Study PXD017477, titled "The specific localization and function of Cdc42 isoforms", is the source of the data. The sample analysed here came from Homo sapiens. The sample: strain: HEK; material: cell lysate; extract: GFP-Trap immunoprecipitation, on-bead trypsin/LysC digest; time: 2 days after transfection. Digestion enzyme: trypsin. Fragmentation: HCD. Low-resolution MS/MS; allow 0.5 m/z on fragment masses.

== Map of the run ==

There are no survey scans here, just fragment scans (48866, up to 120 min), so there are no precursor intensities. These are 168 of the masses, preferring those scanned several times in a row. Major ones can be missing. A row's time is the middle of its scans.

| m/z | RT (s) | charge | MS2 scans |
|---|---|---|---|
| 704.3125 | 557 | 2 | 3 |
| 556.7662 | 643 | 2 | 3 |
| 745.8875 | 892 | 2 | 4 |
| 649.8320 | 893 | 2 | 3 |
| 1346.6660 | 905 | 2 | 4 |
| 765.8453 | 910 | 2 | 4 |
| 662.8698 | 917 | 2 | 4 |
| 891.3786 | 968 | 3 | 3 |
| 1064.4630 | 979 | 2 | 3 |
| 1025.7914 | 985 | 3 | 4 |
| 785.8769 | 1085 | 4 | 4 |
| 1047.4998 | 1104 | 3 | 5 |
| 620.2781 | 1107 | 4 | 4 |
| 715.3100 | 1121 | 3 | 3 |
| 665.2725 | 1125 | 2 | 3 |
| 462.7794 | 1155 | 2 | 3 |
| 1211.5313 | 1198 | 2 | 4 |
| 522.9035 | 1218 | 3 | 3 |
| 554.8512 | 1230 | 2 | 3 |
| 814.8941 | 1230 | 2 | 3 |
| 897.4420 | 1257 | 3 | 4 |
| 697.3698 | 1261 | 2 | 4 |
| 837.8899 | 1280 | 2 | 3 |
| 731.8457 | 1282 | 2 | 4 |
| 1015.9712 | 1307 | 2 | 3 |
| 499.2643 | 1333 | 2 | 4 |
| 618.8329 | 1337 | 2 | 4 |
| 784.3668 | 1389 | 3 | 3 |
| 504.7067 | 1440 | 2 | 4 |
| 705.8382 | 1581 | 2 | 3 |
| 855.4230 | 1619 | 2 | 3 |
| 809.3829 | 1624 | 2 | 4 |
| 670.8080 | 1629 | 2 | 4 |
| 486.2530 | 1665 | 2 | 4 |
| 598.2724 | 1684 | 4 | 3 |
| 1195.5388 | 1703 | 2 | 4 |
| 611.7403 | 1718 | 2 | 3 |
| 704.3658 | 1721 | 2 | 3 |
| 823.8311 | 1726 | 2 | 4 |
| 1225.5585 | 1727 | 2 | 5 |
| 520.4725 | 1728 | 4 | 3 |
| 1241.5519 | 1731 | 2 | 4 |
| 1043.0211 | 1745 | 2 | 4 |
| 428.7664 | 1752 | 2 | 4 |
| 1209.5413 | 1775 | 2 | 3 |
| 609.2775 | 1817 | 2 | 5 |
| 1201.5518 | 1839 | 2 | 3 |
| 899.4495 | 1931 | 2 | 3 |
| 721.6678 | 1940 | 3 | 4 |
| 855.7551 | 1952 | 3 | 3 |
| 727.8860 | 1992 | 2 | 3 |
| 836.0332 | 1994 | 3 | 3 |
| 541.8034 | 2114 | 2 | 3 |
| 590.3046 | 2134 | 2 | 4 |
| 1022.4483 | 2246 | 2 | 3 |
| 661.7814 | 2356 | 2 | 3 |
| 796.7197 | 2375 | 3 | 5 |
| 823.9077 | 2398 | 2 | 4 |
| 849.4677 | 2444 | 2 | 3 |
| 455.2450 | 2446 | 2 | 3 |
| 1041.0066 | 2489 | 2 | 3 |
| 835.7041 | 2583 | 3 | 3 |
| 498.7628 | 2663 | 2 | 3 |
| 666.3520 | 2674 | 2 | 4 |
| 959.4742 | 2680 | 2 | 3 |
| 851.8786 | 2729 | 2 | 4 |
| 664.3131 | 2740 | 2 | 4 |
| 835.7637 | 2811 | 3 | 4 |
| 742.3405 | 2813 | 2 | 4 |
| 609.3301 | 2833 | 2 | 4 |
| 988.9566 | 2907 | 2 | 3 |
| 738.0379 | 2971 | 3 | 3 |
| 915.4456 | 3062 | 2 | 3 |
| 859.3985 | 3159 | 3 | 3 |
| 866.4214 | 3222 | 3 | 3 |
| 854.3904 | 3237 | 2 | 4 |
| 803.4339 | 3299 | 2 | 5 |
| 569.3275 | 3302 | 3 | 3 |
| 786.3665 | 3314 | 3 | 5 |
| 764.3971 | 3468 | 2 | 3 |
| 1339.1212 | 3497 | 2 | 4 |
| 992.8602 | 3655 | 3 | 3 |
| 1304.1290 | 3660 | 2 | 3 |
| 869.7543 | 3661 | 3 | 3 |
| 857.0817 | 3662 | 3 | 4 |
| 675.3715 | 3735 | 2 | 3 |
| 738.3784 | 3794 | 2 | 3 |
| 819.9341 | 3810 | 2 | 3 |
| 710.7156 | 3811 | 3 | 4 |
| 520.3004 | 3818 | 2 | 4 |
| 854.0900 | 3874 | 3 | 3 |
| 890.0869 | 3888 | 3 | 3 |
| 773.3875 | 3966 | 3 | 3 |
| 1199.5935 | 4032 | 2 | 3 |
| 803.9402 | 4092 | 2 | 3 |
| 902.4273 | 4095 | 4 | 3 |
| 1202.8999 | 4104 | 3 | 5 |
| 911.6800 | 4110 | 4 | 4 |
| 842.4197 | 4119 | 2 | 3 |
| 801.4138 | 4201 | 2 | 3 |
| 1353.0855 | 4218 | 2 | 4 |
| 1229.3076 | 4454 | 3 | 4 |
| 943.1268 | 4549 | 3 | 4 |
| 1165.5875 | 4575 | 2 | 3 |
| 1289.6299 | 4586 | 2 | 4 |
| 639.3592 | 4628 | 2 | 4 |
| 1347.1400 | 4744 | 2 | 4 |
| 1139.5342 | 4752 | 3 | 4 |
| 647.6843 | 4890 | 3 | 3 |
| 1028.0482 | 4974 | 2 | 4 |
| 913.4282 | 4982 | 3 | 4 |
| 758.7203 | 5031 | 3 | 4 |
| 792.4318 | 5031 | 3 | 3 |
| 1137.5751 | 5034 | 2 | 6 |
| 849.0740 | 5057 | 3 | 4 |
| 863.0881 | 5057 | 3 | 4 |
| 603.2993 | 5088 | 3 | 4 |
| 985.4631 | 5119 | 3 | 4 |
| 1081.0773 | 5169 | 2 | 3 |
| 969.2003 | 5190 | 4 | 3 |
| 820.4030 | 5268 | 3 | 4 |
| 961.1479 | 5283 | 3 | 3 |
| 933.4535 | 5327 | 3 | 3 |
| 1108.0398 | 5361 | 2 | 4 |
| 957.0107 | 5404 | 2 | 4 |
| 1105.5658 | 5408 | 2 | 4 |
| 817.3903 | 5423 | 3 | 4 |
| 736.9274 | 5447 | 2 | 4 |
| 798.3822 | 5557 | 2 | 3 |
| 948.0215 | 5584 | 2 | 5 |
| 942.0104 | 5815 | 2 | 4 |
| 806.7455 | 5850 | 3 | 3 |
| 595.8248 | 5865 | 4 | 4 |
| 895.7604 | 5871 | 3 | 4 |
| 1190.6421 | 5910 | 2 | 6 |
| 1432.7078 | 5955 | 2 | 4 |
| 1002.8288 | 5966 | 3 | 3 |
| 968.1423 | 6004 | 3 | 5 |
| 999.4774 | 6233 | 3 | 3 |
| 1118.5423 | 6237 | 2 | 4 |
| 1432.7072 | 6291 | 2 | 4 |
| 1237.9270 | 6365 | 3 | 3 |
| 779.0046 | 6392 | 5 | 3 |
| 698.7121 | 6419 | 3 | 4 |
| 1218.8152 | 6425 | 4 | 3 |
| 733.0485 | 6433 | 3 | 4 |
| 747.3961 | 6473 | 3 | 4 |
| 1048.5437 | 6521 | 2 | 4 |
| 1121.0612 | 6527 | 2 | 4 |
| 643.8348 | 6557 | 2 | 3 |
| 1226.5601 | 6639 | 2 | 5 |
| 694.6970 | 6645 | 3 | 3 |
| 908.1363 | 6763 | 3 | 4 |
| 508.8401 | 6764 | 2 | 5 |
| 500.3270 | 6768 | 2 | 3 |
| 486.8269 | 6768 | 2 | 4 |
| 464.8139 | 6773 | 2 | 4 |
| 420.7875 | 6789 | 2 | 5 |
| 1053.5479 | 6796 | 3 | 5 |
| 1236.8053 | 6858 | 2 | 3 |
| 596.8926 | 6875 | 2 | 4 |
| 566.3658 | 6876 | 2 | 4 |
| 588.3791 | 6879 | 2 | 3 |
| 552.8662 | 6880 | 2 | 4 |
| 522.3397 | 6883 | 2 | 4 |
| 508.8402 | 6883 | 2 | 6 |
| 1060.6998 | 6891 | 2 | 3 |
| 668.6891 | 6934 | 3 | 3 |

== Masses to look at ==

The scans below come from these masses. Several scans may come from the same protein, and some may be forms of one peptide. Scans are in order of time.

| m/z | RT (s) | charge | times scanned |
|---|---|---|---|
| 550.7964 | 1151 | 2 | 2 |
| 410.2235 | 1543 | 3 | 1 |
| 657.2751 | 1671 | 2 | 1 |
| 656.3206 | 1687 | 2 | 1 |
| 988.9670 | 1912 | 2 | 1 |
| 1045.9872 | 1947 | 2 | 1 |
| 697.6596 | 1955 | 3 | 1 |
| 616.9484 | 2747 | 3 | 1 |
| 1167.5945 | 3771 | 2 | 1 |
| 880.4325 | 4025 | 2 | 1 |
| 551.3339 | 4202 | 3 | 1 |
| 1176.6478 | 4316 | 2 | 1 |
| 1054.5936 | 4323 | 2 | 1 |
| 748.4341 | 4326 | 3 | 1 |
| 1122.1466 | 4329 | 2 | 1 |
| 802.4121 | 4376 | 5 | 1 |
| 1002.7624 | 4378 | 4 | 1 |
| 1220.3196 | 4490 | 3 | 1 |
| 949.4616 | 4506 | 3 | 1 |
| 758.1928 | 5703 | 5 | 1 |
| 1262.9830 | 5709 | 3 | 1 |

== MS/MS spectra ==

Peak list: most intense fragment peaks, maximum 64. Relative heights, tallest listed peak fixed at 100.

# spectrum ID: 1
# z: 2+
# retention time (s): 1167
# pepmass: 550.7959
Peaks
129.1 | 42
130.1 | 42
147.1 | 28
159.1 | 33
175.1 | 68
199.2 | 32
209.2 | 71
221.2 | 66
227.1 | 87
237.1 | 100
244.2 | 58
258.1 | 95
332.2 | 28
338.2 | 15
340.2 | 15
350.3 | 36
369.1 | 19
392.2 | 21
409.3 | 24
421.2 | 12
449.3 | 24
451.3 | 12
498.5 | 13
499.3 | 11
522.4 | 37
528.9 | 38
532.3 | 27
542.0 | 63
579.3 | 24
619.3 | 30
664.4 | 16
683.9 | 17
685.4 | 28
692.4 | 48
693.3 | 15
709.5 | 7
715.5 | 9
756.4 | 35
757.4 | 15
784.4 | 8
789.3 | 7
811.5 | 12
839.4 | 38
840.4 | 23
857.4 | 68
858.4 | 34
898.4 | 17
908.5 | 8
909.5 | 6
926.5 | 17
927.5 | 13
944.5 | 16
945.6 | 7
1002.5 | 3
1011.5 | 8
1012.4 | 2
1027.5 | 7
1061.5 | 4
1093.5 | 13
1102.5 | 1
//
Leading candidate: SRTAYLFSR (prob. 99%)
Explained peaks:
- 175.1: y1 +R
- 409.3: y3 +FS
- 522.4: y4 +L
- 685.4: y5 +Y
- 756.4: y6 +A
- 857.4: y7 +T
- 244.2: b2 +SR
- 579.3: b5 +TAY
- 692.4: b6 +L
- 839.4: b7 +F
- 926.5: b8 +S
- 392.2: y3-NH3
- 227.1: b2-NH3
- 908.5: b8-H2O
- 664.4: a6
- 542.0: precursor-H2O++
- 693.3: b6 M+1
- 757.4: y6 M+1
- 840.4: b7 M+1
- 858.4: y7 M+1

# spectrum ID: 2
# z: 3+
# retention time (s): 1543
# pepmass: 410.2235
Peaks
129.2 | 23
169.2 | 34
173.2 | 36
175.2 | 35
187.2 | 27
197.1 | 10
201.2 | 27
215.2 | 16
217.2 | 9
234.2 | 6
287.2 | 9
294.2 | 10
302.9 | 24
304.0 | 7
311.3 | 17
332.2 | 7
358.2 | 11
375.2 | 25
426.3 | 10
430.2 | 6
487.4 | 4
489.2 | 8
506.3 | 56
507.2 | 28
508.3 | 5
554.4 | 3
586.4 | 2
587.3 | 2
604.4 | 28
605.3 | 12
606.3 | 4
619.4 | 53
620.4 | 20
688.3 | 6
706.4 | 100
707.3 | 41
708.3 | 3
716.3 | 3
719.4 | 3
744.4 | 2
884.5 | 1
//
Leading candidate: unknown

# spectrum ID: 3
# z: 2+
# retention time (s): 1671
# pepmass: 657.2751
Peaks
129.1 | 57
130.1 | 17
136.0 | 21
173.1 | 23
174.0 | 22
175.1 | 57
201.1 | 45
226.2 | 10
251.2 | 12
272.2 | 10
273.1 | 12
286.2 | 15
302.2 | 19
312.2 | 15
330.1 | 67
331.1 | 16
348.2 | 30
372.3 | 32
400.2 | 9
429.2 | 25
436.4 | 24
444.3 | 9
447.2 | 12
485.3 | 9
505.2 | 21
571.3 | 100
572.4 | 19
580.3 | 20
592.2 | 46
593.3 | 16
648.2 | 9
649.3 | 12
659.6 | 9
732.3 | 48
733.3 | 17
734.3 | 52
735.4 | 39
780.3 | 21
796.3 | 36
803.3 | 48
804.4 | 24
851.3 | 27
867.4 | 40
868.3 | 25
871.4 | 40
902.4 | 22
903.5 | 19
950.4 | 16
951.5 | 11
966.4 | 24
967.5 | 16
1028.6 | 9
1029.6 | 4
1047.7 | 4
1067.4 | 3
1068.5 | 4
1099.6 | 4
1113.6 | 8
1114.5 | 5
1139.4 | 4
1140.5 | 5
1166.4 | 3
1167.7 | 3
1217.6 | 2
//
Leading candidate: unidentified

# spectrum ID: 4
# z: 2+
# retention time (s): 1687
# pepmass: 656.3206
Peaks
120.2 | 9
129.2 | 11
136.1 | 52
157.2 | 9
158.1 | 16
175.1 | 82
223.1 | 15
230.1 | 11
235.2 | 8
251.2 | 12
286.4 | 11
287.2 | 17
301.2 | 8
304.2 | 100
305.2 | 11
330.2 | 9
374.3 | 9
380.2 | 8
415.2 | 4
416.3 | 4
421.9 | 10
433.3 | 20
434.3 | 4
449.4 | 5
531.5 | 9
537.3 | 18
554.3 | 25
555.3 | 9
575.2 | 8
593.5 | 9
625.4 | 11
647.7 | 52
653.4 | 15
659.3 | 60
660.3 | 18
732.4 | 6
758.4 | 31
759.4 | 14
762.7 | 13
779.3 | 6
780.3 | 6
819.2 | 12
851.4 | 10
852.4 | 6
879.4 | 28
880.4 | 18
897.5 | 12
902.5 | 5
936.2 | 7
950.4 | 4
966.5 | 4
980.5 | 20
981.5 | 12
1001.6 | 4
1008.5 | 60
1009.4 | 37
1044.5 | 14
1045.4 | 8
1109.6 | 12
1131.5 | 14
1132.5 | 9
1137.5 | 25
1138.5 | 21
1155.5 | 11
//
Leading candidate: YSFRVPEEER (prob. 99%)
Explained peaks:
- 175.1: y1 +R
- 304.2: y2 +E
- 433.3: y3 +E
- 659.3: y5 +PE
- 330.2: y5++
- 758.4: y6 +V
- 531.5: y8++ +FR
- 251.2: b2 +YS
- 554.3: b4 +FR
- 653.4: b5 +V
- 879.4: b7 +PE
- 1008.5: b8 +E
- 1137.5: b9 +E
- 157.2: y1-H2O
- 158.1: y1-NH3
- 287.2: y2-NH3
- 415.2: y3-H2O
- 897.5: y7-NH3
- 1131.5: y9-NH3
- 380.2: b3-H2O
- 537.3: b4-NH3
- 732.4: b6-H2O
- 223.1: a2
- 625.4: a5
- 980.5: a8
- 1109.6: a9
- 647.7: precursor-H2O++
- 120.2: Imm-F
- 434.3: y3 M+1
- 555.3: b4 M+1
- 660.3: y5 M+1
- 759.4: y6 M+1
- 880.4: b7 M+1
- 1009.4: b8 M+1
- 1132.5: y9-NH3 M+1
- 1138.5: b9 M+1

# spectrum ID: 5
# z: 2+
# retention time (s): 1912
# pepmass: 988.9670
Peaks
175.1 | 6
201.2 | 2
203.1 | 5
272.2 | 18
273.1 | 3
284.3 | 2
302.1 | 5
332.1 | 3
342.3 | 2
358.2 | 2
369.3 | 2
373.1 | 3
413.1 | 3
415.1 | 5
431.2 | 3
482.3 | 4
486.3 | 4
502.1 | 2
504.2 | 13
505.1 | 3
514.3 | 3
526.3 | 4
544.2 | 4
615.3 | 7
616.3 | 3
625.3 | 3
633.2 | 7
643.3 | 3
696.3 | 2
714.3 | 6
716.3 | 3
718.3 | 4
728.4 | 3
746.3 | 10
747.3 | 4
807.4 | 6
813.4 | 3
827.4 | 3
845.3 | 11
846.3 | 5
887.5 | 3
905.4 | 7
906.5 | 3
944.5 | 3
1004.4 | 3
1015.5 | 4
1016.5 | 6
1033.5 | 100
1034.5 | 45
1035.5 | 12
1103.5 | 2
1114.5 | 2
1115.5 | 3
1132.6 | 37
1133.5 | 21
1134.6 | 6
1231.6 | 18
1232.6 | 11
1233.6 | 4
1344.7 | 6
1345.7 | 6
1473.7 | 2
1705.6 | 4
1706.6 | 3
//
Leading candidate: MAEGDELVVPETSDNSRK (prob. 99%)
Explained peaks:
- 807.4: y7
- 1033.5: y9 +PE
- 1132.6: y10 +V
- 1231.6: y11 +V
- 1344.7: y12 +L
- 203.1: b2 +MA
- 332.1: b3 +E
- 633.2: b6 +GDE
- 746.3: b7 +L
- 845.3: b8 +V
- 944.5: b9 +V
- 373.1: y3-NH3
- 1015.5: y9-H2O
- 1016.5: y9-NH3
- 1114.5: y10-H2O
- 1115.5: y10-NH3
- 615.3: b6-H2O
- 827.4: b8-H2O
- 175.1: a2
- 718.3: a7
- 504.2: b5 or y4
- 747.3: b7 M+1
- 846.3: b8 M+1
- 1034.5: y9 M+1
- 1133.5: y10 M+1
- 1232.6: y11 M+1
- 1345.7: y12 M+1

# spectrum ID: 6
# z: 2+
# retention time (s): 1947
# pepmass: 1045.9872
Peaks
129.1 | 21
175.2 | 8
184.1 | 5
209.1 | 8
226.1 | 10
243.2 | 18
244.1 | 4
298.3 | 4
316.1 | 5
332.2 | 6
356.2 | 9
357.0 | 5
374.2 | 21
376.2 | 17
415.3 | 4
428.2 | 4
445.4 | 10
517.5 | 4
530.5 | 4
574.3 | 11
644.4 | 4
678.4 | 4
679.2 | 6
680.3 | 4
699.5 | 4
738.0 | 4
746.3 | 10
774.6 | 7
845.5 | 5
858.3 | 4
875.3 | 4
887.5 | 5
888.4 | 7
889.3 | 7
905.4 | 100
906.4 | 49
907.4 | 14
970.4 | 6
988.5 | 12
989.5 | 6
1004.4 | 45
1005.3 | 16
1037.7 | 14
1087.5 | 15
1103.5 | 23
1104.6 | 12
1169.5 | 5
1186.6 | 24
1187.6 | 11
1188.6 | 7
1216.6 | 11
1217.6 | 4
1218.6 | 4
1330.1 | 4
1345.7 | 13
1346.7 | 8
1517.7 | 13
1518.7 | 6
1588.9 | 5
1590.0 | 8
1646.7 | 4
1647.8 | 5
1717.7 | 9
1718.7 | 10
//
Leading candidate: NKMAEGDELVVPETSDNSR (prob. 99%)
Explained peaks:
- 175.2: y1 +R
- 376.2: y3 +NS
- 679.2: y6 +TSD
- 905.4: y8 +PE
- 1004.4: y9 +V
- 1103.5: y10 +V
- 1216.6: y11 +L
- 1345.7: y12 +E
- 1517.7: y14 +GD
- 1646.7: y15 +E
- 1717.7: y16 +A
- 243.2: b2 +NK
- 374.2: b3 +M
- 445.4: b4 +A
- 574.3: b5 +E
- 746.3: b7 +GD
- 875.3: b8 +E
- 988.5: b9 +L
- 1087.5: b10 +V
- 1186.6: b11 +V
- 887.5: y8-H2O
- 888.4: y8-NH3
- 226.1: b2-NH3
- 356.2: b3-H2O
- 428.2: b4-NH3
- 858.3: b8-NH3
- 970.4: b9-H2O
- 1169.5: b11-NH3
- 906.4: y8 M+1
- 989.5: b9 M+1
- 1005.3: y9 M+1
- 1104.6: y10 M+1
- 1187.6: b11 M+1
- 1217.6: y11 M+1
- 1346.7: y12 M+1
- 1518.7: y14 M+1
- 1647.8: y15 M+1
- 1718.7: y16 M+1

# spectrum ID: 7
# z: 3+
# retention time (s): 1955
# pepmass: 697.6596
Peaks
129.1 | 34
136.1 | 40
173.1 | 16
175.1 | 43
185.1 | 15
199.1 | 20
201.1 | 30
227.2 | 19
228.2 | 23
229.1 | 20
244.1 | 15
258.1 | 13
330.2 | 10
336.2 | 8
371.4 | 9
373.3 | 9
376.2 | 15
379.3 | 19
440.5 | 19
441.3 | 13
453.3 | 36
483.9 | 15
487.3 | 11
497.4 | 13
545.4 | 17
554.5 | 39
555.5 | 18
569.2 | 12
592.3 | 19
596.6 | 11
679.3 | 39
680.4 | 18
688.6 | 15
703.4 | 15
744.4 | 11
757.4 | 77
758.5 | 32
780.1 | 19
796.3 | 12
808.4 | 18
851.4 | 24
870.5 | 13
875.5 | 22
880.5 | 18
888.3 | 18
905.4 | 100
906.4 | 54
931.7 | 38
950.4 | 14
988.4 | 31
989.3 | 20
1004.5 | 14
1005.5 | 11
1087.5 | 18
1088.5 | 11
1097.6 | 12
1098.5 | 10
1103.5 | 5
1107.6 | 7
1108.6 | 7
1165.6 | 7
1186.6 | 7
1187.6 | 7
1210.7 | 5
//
Same neutral mass as scan 6, in a different charge state and at about the same time. Shared peaks include that scan's b10, b11, y1, y3, y6, y8, y9 and y10.
Leading candidate: NKMAEGDELVVPETSDNSR (prob. 99%)
Explained peaks:
- 175.1: y1 +R
- 376.2: y3 +NS
- 679.3: y6 +TSD
- 808.4: y7 +E
- 905.4: y8 +P
- 453.3: y8++
- 1004.5: y9 +V
- 1103.5: y10 +V
- 875.5: b8
- 988.4: b9 +L
- 1087.5: b10 +V
- 1186.6: b11 +V
- 757.4: b14++ +PET
- 244.1: y2-H2O
- 680.4: y6 M+1
- 906.4: y8 M+1
- 989.3: b9 M+1
- 1005.5: y9 M+1
- 1088.5: b10 M+1
- 1187.6: b11 M+1

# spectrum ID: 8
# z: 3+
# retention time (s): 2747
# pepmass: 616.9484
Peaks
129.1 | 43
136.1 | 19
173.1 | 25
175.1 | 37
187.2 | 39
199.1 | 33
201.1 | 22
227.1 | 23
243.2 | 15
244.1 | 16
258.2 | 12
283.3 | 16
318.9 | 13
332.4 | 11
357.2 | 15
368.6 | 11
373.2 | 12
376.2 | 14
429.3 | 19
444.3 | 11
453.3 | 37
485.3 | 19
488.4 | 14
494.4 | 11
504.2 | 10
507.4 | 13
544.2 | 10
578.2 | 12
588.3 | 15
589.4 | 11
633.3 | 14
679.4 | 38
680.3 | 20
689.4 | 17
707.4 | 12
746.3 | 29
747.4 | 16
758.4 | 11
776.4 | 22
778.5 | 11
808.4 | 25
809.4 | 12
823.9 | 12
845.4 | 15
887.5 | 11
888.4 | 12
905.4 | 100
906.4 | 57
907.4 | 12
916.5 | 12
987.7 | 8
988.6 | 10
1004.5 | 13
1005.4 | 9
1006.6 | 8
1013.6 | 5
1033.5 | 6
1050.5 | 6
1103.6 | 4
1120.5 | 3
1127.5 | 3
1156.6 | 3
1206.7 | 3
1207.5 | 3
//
Against scan 5, the neutral mass is about 128.10 Da lighter. Shared peaks include that scan's b6, b7 and b8. Moved by the same mass: that scan's y7 to 679.4 (y6 here), y9 to 905.4 (y8 here), y10 to 1004.5 (y9 here), y11 to 1103.6 (y10 here).
Leading candidate: MAEGDELVVPETSDNSR (prob. 99%)
Explained peaks:
- 175.1: y1 +R
- 376.2: y3 +NS
- 578.2: y5 +SD
- 679.4: y6 +T
- 808.4: y7 +E
- 905.4: y8 +P
- 453.3: y8++
- 1004.5: y9 +V
- 1103.6: y10 +V
- 823.9: y15++
- 504.2: b5
- 633.3: b6 +E
- 746.3: b7 +L
- 845.4: b8 +V
- 244.1: y2-H2O
- 888.4: y8-NH3
- 444.3: y8-H2O++
- 1013.6: a10
- 680.3: y6 M+1
- 747.4: b7 M+1
- 809.4: y7 M+1
- 906.4: y8 M+1
- 1005.4: y9 M+1

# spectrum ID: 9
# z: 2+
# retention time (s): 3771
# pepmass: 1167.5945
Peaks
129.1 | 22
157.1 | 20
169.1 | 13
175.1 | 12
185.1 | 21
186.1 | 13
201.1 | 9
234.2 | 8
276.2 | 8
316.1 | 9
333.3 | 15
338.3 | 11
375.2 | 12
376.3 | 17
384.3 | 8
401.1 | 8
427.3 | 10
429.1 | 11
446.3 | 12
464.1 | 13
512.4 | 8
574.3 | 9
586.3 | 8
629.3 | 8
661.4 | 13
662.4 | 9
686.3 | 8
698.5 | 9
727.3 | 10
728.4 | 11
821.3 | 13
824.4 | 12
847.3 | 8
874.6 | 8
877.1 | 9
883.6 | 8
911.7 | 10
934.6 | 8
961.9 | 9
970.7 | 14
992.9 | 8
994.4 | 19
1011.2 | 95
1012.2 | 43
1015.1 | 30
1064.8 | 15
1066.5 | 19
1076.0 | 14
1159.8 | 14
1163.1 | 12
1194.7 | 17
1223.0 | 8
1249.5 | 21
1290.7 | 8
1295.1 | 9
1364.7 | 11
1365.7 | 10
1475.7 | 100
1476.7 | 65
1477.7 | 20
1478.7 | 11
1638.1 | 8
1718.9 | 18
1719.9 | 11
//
Leading candidate: ALEPTGQSGEAVKELYSQLGEK (prob. 99%)
Explained peaks:
- 276.2: y2 +EK
- 333.3: y3 +G
- 446.3: y4 +L
- 574.3: y5 +Q
- 661.4: y6 +S
- 1066.5: y9 +ELY
- 1194.7: y10 +K
- 1364.7: y12 +AV
- 883.6: y16++
- 1011.2: y19++ +PTG
- 1076.0: y20++ +E
- 185.1: b2 +AL
- 512.4: b5 +EPT
- 129.1: y1-H2O
- 316.1: y3-NH3
- 874.6: y16-H2O++
- 157.1: a2
- 824.4: y7 or b9-NH3
- 1365.7: y12 M+1

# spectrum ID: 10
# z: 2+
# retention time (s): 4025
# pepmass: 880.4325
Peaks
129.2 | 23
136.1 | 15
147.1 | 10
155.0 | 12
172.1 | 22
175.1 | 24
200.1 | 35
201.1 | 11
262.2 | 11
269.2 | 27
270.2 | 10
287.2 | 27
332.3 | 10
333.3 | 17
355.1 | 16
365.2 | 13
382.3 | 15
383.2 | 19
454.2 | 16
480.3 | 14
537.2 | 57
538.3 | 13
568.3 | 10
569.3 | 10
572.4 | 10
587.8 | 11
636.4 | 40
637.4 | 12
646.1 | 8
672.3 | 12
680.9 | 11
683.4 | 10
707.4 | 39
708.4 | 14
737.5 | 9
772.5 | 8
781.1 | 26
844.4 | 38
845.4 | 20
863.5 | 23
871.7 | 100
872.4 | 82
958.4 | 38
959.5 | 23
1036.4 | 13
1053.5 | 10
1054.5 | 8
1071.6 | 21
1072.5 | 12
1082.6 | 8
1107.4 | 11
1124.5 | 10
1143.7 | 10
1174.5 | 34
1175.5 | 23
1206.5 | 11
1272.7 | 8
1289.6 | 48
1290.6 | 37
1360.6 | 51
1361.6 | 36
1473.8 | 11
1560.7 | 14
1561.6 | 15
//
Leading candidate: QASLADCLNHAVGFASR (prob. 90%)
Explained peaks:
- 175.1: y1 +R
- 262.2: y2 +S
- 333.3: y3 +A
- 480.3: y4 +F
- 537.2: y5 +G
- 636.4: y6 +V
- 707.4: y7 +A
- 844.4: y8 +H
- 958.4: y9 +N
- 1071.6: y10 +L
- 1174.5: y11 +C
- 587.8: y11++
- 1289.6: y12 +D
- 1360.6: y13 +A
- 680.9: y13++
- 1473.8: y14 +L
- 737.5: y14++
- 1560.7: y15 +S
- 781.1: y15++
- 200.1: b2 +QA
- 287.2: b3 +S
- 1053.5: b10
- 1124.5: b11 +A
- 269.2: b3-H2O
- 382.3: b4-H2O
- 383.2: b4-NH3
- 454.2: b5-NH3
- 568.3: b6-H2O
- 569.3: b6-NH3
- 672.3: b7-NH3
- 1036.4: b10-NH3
- 1107.4: b11-NH3
- 1206.5: b12-NH3
- 172.1: a2
- 871.7: precursor-H2O++
- 872.4: precursor-NH3++
- 538.3: y5 M+1
- 637.4: y6 M+1
- 708.4: y7 M+1
- 845.4: y8 M+1
- 959.5: y9 M+1
- 1072.5: y10 M+1
- 1175.5: y11 M+1
- 1290.6: y12 M+1
- 1361.6: y13 M+1
- 1561.6: y15 M+1

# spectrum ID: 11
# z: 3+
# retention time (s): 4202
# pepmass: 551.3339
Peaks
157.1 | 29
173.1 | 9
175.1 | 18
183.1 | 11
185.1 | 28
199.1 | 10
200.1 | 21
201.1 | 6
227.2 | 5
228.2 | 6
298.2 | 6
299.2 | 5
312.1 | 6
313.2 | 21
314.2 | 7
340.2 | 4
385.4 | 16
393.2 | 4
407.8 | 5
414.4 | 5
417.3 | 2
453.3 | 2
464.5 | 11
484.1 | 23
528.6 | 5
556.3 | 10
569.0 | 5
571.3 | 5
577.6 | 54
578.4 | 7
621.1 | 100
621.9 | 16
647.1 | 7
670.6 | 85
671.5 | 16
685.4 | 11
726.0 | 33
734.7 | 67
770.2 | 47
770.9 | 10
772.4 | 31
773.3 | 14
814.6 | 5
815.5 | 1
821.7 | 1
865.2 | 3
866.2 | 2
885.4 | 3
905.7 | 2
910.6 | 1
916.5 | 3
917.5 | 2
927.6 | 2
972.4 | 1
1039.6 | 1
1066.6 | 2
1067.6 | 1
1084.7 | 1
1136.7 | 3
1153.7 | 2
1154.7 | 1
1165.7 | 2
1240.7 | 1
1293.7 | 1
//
Leading candidate: LAQVSPELLLASVRR (prob. 99%)
Explained peaks:
- 175.1: y1 +R
- 814.6: y7
- 407.8: y7++
- 927.6: y8 +L
- 464.5: y8++
- 1153.7: y10 +PE
- 577.6: y10++
- 385.4: y10+++
- 1240.7: y11 +S
- 621.1: y11++
- 414.4: y11+++
- 670.6: y12++ +V
- 734.7: y13++ +Q
- 770.2: y14++ +A
- 185.1: b2 +LA
- 313.2: b3 +Q
- 571.3: y5-NH3
- 1136.7: y10-NH3
- 484.1: y13-H2O+++
- 815.5: y7 M+1
- 1154.7: y10 M+1

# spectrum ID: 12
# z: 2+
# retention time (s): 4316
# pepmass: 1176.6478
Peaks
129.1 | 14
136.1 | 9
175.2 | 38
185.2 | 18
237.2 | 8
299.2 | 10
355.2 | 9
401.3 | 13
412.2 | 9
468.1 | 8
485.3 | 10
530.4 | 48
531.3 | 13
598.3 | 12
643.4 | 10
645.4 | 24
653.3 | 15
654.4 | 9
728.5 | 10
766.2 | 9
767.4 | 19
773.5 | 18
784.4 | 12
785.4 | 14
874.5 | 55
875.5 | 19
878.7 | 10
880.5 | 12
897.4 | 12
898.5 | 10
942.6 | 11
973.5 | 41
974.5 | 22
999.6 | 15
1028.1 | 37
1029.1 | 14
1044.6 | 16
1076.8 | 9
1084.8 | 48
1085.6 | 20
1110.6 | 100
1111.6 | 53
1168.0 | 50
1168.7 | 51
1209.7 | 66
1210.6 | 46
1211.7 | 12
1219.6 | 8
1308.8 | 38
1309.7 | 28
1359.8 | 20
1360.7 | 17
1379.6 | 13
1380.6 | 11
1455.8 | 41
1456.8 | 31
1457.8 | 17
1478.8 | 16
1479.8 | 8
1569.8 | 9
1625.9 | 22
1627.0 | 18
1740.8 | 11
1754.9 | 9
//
Leading candidate: IALGNEEGLFVVHVTKDEIIR (prob. 99%)
Explained peaks:
- 175.2: y1 +R
- 401.3: y3 +II
- 530.4: y4 +E
- 645.4: y5 +D
- 773.5: y6 +K
- 874.5: y7 +T
- 973.5: y8 +V
- 1110.6: y9 +H
- 1209.7: y10 +V
- 1308.8: y11 +V
- 1455.8: y12 +F
- 728.5: y12++
- 1625.9: y14 +GL
- 1754.9: y15 +E
- 942.6: y16++ +E
- 999.6: y17++ +N
- 1028.1: y18++ +G
- 1084.8: y19++ +L
- 185.2: b2 +IA
- 355.2: b4 +LG
- 598.3: b6 +NE
- 784.4: b8 +EG
- 897.4: b9 +L
- 1044.6: b10 +F
- 1379.6: b13 +VVH
- 1478.8: b14 +V
- 766.2: b8-H2O
- 767.4: b8-NH3
- 880.5: b9-NH3
- 1168.0: precursor-H2O++
- 531.3: y4 M+1
- 875.5: y7 M+1
- 974.5: y8 M+1
- 1111.6: y9 M+1
- 1210.6: y10 M+1
- 1309.7: y11 M+1
- 1380.6: b13 M+1
- 1456.8: y12 M+1
- 1479.8: b14 M+1
- 1627.0: y14 M+1

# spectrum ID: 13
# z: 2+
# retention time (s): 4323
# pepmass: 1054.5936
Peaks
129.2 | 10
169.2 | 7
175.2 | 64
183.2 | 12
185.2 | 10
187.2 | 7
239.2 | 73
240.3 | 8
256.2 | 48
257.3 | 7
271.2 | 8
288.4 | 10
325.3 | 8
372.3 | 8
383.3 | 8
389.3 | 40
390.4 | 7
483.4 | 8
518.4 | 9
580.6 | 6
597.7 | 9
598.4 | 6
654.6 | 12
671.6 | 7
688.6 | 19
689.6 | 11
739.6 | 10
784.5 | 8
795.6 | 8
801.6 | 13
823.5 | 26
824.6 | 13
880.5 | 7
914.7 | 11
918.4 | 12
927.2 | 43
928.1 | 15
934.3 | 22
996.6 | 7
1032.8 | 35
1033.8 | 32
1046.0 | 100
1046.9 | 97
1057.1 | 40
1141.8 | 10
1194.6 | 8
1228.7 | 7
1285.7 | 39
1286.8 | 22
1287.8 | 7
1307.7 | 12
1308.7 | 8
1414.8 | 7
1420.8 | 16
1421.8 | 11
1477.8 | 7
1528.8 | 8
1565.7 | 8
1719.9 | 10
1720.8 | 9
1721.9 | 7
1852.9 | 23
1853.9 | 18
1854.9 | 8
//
Leading candidate: VRPLNNEGSLNLLGLETIR (prob. 99%)
Explained peaks:
- 175.2: y1 +R
- 288.4: y2 +I
- 389.3: y3 +T
- 518.4: y4 +E
- 688.6: y6 +GL
- 801.6: y7 +L
- 914.7: y8 +L
- 1141.8: y10 +LN
- 1228.7: y11 +S
- 1285.7: y12 +G
- 1414.8: y13 +E
- 1528.8: y14 +N
- 1852.9: y17 +PLN
- 927.2: y17++
- 256.2: b2 +VR
- 580.6: b5 +PLN
- 823.5: b7 +NE
- 880.5: b8 +G
- 1194.6: b11 +SLN
- 1307.7: b12 +L
- 654.6: b12++
- 1420.8: b13 +L
- 1477.8: b14 +G
- 739.6: b14++
- 1719.9: b16 +LE
- 271.2: y2-NH3
- 372.3: y3-NH3
- 671.6: y6-NH3
- 784.5: y7-NH3
- 239.2: b2-NH3
- 325.3: a3
- 795.6: a7
- 1046.0: precursor-H2O++
- 390.4: y3 M+1
- 689.6: y6 M+1
- 824.6: b7 M+1
- 1286.8: y12 M+1
- 1308.7: b12 M+1
- 1421.8: b13 M+1
- 1720.8: b16 M+1
- 1853.9: y17 M+1

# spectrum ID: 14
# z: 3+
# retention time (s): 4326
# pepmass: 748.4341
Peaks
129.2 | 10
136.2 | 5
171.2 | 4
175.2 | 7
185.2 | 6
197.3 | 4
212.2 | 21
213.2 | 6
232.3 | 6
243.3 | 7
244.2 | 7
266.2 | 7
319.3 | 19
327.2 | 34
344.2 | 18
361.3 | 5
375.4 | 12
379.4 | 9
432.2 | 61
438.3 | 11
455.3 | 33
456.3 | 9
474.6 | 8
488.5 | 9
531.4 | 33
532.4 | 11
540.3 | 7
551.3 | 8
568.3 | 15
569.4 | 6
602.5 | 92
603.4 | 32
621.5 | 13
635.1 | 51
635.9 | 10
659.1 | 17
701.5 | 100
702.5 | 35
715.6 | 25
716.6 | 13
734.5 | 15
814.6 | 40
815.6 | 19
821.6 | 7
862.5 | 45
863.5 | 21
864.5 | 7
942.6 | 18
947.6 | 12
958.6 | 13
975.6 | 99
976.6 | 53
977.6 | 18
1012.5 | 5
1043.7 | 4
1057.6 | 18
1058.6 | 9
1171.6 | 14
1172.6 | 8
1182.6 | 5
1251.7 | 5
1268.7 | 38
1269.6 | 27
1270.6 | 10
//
Leading candidate: KIHQIELIPNDQLVAVISGR (prob. 99%)
Explained peaks:
- 175.2: y1 +R
- 232.3: y2 +G
- 319.3: y3 +S
- 432.2: y4 +I
- 531.4: y5 +V
- 266.2: y5++
- 602.5: y6 +A
- 701.5: y7 +V
- 814.6: y8 +L
- 942.6: y9 +Q
- 1057.6: y10 +D
- 1171.6: y11 +N
- 1268.7: y12 +P
- 635.1: y12++
- 379.4: b3 +KIH
- 375.4: b6++ +QIE
- 862.5: b7 +L
- 975.6: b8 +I
- 488.5: b8++
- 715.6: b12++
- 821.6: b14++ +LV
- 1251.7: y12-NH3
- 361.3: b3-H2O
- 958.6: b8-NH3
- 947.6: a8
- 532.4: y5 M+1
- 603.4: y6 M+1
- 702.5: y7 M+1
- 815.6: y8 M+1
- 863.5: b7 M+1
- 976.6: b8 M+1
- 1058.6: y10 M+1
- 1172.6: y11 M+1
- 1269.6: y12 M+1

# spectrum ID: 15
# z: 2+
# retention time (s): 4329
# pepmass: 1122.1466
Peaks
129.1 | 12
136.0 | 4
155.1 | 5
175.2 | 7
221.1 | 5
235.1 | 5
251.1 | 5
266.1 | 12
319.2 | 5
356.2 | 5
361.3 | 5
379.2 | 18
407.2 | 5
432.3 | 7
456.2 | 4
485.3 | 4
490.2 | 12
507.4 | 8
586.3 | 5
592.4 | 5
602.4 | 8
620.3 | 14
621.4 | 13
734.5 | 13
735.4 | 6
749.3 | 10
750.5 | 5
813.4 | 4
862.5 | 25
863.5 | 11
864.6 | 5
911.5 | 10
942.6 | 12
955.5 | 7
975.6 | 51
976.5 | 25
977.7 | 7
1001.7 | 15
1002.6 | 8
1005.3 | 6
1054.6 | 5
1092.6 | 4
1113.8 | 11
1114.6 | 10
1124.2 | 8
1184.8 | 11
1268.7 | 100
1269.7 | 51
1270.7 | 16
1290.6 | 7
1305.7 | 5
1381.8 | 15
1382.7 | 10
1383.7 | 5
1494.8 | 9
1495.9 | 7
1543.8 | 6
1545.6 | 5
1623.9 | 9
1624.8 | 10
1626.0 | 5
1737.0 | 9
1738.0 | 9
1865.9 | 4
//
The same neutral mass as scan 14, at another charge and at about the same time. Shared peaks include scan 14's b3, b7, b8, y1, y3, y4, y9 and y12.
Leading candidate: KIHQIELIPNDQLVAVISGR (prob. 99%)
Explained peaks:
- 175.2: y1 +R
- 319.2: y3 +SG
- 432.3: y4 +I
- 942.6: y9
- 586.3: y11++ +ND
- 1268.7: y12 +P
- 1381.8: y13 +I
- 1494.8: y14 +L
- 1623.9: y15 +E
- 1737.0: y16 +I
- 1001.7: y18++ +HQ
- 379.2: b3 +KIH
- 507.4: b4 +Q
- 620.3: b5 +I
- 749.3: b6 +E
- 862.5: b7 +L
- 975.6: b8 +I
- 361.3: b3-H2O
- 490.2: b4-NH3
- 1054.6: b9-H2O
- 1624.8: b14-NH3
- 592.4: a5
- 750.5: b6 M+1
- 863.5: b7 M+1
- 976.5: b8 M+1
- 1269.7: y12 M+1
- 1382.7: y13 M+1
- 1495.9: y14 M+1
- 1626.0: b14-NH3 M+1
- 1738.0: y16 M+1

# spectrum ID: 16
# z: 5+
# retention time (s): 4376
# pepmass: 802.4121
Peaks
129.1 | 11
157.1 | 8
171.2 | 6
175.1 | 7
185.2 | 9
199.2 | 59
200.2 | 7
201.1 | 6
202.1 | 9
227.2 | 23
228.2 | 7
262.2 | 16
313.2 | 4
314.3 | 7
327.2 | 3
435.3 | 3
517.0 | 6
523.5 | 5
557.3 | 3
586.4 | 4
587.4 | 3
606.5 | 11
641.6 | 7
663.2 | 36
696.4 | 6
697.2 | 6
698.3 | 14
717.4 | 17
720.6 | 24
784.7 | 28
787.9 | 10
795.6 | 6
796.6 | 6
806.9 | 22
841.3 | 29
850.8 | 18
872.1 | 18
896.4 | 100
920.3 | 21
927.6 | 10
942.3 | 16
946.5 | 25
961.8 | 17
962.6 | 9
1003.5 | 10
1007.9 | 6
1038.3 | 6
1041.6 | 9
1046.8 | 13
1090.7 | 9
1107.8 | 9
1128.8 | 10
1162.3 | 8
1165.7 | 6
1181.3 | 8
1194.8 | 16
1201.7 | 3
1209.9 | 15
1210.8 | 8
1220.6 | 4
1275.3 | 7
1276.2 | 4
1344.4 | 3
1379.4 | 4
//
Leading candidate: LISNPTNFNHIAHMGPGDGIQILKDLPMNPRPQESR (prob. 99%)
Explained peaks:
- 175.1: y1 +R
- 262.2: y2 +S
- 435.3: y7++
- 606.5: y10++ +PMN
- 663.2: y11++ +L
- 720.6: y12++ +D
- 784.7: y13++ +K
- 841.3: y14++ +L
- 961.8: y16++ +QI
- 1046.8: y18++ +GI
- 698.3: y18+++
- 1181.3: y21++ +PGD
- 787.9: y21+++
- 1209.9: y22++ +G
- 806.9: y22+++
- 1275.3: y23++ +M
- 850.8: y23+++
- 896.4: y24+++ +H
- 1379.4: y25++ +A
- 1162.3: y31+++
- 227.2: b2 +LI
- 314.3: b3 +S
- 157.1: y1-H2O
- 199.2: a2

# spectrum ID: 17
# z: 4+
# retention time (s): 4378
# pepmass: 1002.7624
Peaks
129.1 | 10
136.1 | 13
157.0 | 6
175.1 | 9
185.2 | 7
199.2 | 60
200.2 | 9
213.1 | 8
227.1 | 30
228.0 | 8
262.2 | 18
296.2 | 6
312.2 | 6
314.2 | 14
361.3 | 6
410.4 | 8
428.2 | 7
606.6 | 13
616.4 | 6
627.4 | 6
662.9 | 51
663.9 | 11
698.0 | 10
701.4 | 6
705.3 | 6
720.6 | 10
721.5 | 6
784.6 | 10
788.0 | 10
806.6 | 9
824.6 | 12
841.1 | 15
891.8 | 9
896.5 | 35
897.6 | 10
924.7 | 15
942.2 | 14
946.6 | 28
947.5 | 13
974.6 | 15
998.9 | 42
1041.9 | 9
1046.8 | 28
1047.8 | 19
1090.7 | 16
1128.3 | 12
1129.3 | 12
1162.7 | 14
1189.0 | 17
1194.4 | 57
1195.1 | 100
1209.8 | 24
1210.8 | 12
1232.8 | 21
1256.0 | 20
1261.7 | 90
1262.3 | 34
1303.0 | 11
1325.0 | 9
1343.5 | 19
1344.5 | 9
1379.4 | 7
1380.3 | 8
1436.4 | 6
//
Same neutral mass as scan 16, at another charge and at about the same time. The peaks in common include that scan's y12++, y13++, y14++, y18++, y21+++, y22++, y24+++ and y25++.
Leading candidate: LISNPTNFNHIAHMGPGDGIQILKDLPMNPRPQESR (prob. 99%)
Explained peaks:
- 175.1: y1 +R
- 262.2: y2 +S
- 616.4: y5 +PQE
- 606.6: y10++
- 662.9: y11++ +L
- 720.6: y12++ +D
- 784.6: y13++ +K
- 841.1: y14++ +L
- 1046.8: y18++
- 788.0: y21+++ +PGD
- 1209.8: y22++ +G
- 896.5: y24+++ +HM
- 1379.4: y25++ +A
- 1128.3: y30+++
- 1194.4: y32+++ +PT
- 1261.7: y34+++ +SN
- 227.1: b2 +LI
- 314.2: b3 +S
- 428.2: b4 +N
- 824.6: b15++
- 157.0: y1-H2O
- 296.2: b3-H2O
- 410.4: b4-H2O
- 199.2: a2

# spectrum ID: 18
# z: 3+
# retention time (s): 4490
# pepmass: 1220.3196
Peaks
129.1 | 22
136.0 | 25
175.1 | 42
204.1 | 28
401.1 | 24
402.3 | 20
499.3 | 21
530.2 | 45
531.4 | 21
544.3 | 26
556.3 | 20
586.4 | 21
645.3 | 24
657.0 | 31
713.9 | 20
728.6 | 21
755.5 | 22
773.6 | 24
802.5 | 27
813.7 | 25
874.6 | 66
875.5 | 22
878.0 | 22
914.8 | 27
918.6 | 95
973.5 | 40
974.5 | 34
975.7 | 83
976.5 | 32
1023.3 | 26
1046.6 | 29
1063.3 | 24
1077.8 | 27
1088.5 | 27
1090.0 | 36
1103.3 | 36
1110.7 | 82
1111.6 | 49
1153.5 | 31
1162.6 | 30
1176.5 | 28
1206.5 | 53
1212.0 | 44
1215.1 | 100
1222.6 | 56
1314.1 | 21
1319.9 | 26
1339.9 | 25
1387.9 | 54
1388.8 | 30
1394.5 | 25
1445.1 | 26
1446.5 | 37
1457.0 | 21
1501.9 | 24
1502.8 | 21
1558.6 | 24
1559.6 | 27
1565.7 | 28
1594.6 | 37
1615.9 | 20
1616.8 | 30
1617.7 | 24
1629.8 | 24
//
Relative to scan 12, the neutral mass is about 1306.66 Da heavier. The peaks in common include scan 12's y3, y4, y5, y6, y7, y8, y9 and y12++.
Leading candidate: TTQAAAIIDHERIALGNEEGLFVVHVTKDEIIR (prob. 99%)
Explained peaks:
- 175.1: y1 +R
- 401.1: y3 +II
- 530.2: y4 +E
- 645.3: y5 +D
- 773.6: y6 +K
- 874.6: y7 +T
- 973.5: y8 +V
- 1110.7: y9 +H
- 728.6: y12++ +FVV
- 813.7: y14++ +GL
- 878.0: y15++ +E
- 1387.9: y24++
- 1445.1: y25++ +D
- 1501.9: y26++ +I
- 1558.6: y27++ +I
- 544.3: b6
- 1565.7: b29++
- 1162.6: b32+++ +EII
- 755.5: y6-H2O
- 1176.5: y21++ or b22++
- 1629.8: b30++ or y29++
- 531.4: y4 M+1
- 875.5: y7 M+1
- 1111.6: y9 M+1

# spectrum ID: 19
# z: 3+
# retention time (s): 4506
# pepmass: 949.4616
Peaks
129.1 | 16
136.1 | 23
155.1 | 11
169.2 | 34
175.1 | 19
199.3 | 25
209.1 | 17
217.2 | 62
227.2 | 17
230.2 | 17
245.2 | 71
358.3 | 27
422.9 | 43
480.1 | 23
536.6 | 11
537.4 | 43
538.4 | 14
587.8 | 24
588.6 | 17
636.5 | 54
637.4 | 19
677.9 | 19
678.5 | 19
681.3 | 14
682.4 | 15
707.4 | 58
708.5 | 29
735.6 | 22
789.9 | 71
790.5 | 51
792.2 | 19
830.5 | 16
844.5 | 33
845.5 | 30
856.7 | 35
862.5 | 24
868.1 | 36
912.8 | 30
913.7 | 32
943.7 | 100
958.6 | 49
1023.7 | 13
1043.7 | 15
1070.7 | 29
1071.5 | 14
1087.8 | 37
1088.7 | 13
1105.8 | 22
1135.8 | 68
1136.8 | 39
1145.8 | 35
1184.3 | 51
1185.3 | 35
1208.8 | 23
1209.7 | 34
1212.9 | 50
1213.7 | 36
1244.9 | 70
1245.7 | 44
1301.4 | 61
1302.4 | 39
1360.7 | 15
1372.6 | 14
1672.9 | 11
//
Leading candidate: LMLAQDEERQASLADCLNHAVGFASR with an M+1 precursor (prob. 20%) / LMLAQDEERQ[+0.9840]ASLADCLNHAVGFASR (prob. 15%)
Explained peaks (top candidate):
- 175.1: y1 +R
- 537.4: y5
- 636.5: y6 +V
- 707.4: y7 +A
- 844.5: y8 +H
- 422.9: y8++
- 958.6: y9 +N
- 480.1: y9++
- 536.6: y10++ +L
- 1360.7: y13 +ADC
- 681.3: y13++
- 682.4: y19+++
- 1087.8: y20++ +E
- 1244.9: y23++ +AQD
- 830.5: y23+++
- 1301.4: y24++ +L
- 868.1: y24+++
- 245.2: b2 +LM
- 358.3: b3 +L
- 1372.6: b12
- 1105.8: b20++
- 227.2: b2-H2O
- 217.2: a2
- 587.8: y11++ or y17+++
- 538.4: y5 M+1
- 637.4: y6 M+1
- 708.5: y7 M+1

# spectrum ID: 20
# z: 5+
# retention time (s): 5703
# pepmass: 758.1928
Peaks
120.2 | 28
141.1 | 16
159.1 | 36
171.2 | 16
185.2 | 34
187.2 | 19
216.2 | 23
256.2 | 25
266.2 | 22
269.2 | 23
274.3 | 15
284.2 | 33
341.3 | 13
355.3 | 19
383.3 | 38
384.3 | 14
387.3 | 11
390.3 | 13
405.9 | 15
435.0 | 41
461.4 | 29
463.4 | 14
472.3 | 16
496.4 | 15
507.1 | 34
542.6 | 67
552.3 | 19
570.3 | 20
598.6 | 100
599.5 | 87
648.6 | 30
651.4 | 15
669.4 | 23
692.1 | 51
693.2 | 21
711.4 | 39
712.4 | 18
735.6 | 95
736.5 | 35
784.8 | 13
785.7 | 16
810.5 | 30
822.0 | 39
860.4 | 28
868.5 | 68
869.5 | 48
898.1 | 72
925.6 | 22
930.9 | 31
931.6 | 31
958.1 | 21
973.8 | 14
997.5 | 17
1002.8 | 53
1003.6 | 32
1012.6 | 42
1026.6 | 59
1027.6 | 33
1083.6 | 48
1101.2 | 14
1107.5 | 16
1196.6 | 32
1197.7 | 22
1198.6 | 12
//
Leading candidate: ASQPSVVISQVIDMRDEEFSVSSVLASDVIHASRK (prob. 99%)
Explained peaks:
- 390.3: y3 +SRK
- 461.4: y4 +A
- 711.4: y6 +IH
- 810.5: y7 +V
- 405.9: y7++
- 925.6: y8 +D
- 463.4: y8++
- 1012.6: y9 +S
- 1083.6: y10 +A
- 542.6: y10++
- 1196.6: y11 +L
- 648.6: y12++ +V
- 692.1: y13++ +S
- 735.6: y14++ +S
- 822.0: y22+++
- 860.4: y23+++ +D
- 898.1: y24+++ +I
- 930.9: y25+++ +V
- 973.8: y26+++ +Q
- 1002.8: y27+++ +S
- 159.1: b2 +AS
- 570.3: b6
- 669.4: b7 +V
- 997.5: b10 +ISQ
- 141.1: b2-H2O
- 269.2: b3-H2O
- 552.3: b6-H2O
- 651.4: b7-H2O
- 1101.2: b20-H2O++
- 120.2: Imm-F
- 712.4: y6 M+1
- 1197.7: y11 M+1

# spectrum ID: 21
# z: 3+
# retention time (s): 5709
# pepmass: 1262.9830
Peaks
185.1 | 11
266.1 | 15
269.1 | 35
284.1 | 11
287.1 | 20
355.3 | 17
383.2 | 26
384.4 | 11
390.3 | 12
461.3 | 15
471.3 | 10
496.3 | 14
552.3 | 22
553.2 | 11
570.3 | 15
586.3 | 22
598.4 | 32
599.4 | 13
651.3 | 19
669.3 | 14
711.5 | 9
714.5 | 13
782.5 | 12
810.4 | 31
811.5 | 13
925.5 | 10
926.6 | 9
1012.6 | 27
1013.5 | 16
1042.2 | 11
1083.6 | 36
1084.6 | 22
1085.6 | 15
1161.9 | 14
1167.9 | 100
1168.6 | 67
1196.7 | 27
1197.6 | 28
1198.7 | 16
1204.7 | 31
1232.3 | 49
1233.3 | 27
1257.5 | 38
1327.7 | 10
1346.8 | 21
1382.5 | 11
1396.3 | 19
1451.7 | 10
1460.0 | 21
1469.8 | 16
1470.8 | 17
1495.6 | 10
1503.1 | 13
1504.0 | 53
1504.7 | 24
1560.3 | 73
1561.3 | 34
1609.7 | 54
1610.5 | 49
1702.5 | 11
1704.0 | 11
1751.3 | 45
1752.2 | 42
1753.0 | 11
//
The same neutral mass as scan 20, in a different charge state and at about the same time. Shared peaks include scan 20's y3, y4, y6, y7, y8, y9, y10 and y11.
Leading candidate: ASQPSVVISQVIDMRDEEFSVSSVLASDVIHASRK (prob. 99%)
Explained peaks:
- 390.3: y3 +SRK
- 461.3: y4 +A
- 598.4: y5 +H
- 711.5: y6 +I
- 810.4: y7 +V
- 925.5: y8 +D
- 1012.6: y9 +S
- 1083.6: y10 +A
- 1196.7: y11 +L
- 1469.8: y14 +SSV
- 1232.3: y22++
- 1460.0: y26++
- 1503.1: y27++ +S
- 1609.7: y29++ +VI
- 1702.5: y31++ +SV
- 1751.3: y32++ +P
- 1167.9: y32+++
- 287.1: b3 +ASQ
- 471.3: b5 +PS
- 570.3: b6 +V
- 669.3: b7 +V
- 782.5: b8 +I
- 269.1: b3-H2O
- 552.3: b6-H2O
- 651.3: b7-H2O
- 599.4: y5 M+1
- 811.5: y7 M+1
- 1013.5: y9 M+1
- 1084.6: y10 M+1
- 1470.8: y14 M+1

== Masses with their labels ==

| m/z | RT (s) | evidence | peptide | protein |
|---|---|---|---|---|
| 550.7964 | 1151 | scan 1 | SRTAYLFSR | XPOT |
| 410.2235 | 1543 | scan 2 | no label | - |
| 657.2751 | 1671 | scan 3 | no label | - |
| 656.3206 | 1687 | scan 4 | YSFRVPEEER | CDC42BPA |
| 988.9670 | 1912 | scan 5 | MAEGDELVVPETSDNSRK | CDC42BPA |
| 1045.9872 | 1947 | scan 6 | NKMAEGDELVVPETSDNSR | CDC42BPA |
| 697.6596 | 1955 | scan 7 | NKMAEGDELVVPETSDNSR | CDC42BPA |
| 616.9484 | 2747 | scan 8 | MAEGDELVVPETSDNSR | CDC42BPA |
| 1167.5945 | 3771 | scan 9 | ALEPTGQSGEAVKELYSQLGEK | NELFB |
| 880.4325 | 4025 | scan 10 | QASLADCLNHAVGFASR | XPOT |
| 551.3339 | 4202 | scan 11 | LAQVSPELLLASVRR | XPOT |
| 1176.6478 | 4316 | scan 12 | IALGNEEGLFVVHVTKDEIIR | CDC42BPA |
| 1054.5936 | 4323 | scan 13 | VRPLNNEGSLNLLGLETIR | CDC42BPA |
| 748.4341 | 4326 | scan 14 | KIHQIELIPNDQLVAVISGR | CDC42BPA |
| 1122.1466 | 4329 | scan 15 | KIHQIELIPNDQLVAVISGR | CDC42BPA |
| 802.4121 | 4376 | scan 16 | LISNPTNFNHIAHMGPGDGIQILKDLPMNPRPQESR | CDC42BPA |
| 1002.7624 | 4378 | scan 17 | LISNPTNFNHIAHMGPGDGIQILKDLPMNPRPQESR | CDC42BPA |
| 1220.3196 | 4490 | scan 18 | TTQAAAIIDHERIALGNEEGLFVVHVTKDEIIR | CDC42BPA |
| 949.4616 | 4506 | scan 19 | LMLAQDEERQASLADCLNHAVGFASR with an M+1 precursor (only a guess) | XPOT, if the peptide is right |
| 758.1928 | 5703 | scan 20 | ASQPSVVISQVIDMRDEEFSVSSVLASDVIHASRK | CDC42BPA |
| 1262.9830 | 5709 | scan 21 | ASQPSVVISQVIDMRDEEFSVSSVLASDVIHASRK | CDC42BPA |

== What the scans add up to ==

- Scans 1, 10 and 11: 3 peptides of Exportin-T (XPOT, O43592). These scans cover residues 415-429, 542-550 and 644-660 of its 962 residues. Scan 19 may belong here too.
- Scans 4, 5, 6, 7, 8, 12, 13, 14, 15, 16, 17, 18, 20 and 21: 10 peptides of Serine/threonine-protein kinase MRCK alpha (CDC42BPA, Q5VT25). These scans cover residues 1123-1157, 1229-1261, 1267-1286, 1489-1507, 1513-1532, 1544-1553 and 1570-1605 of its 1732 residues.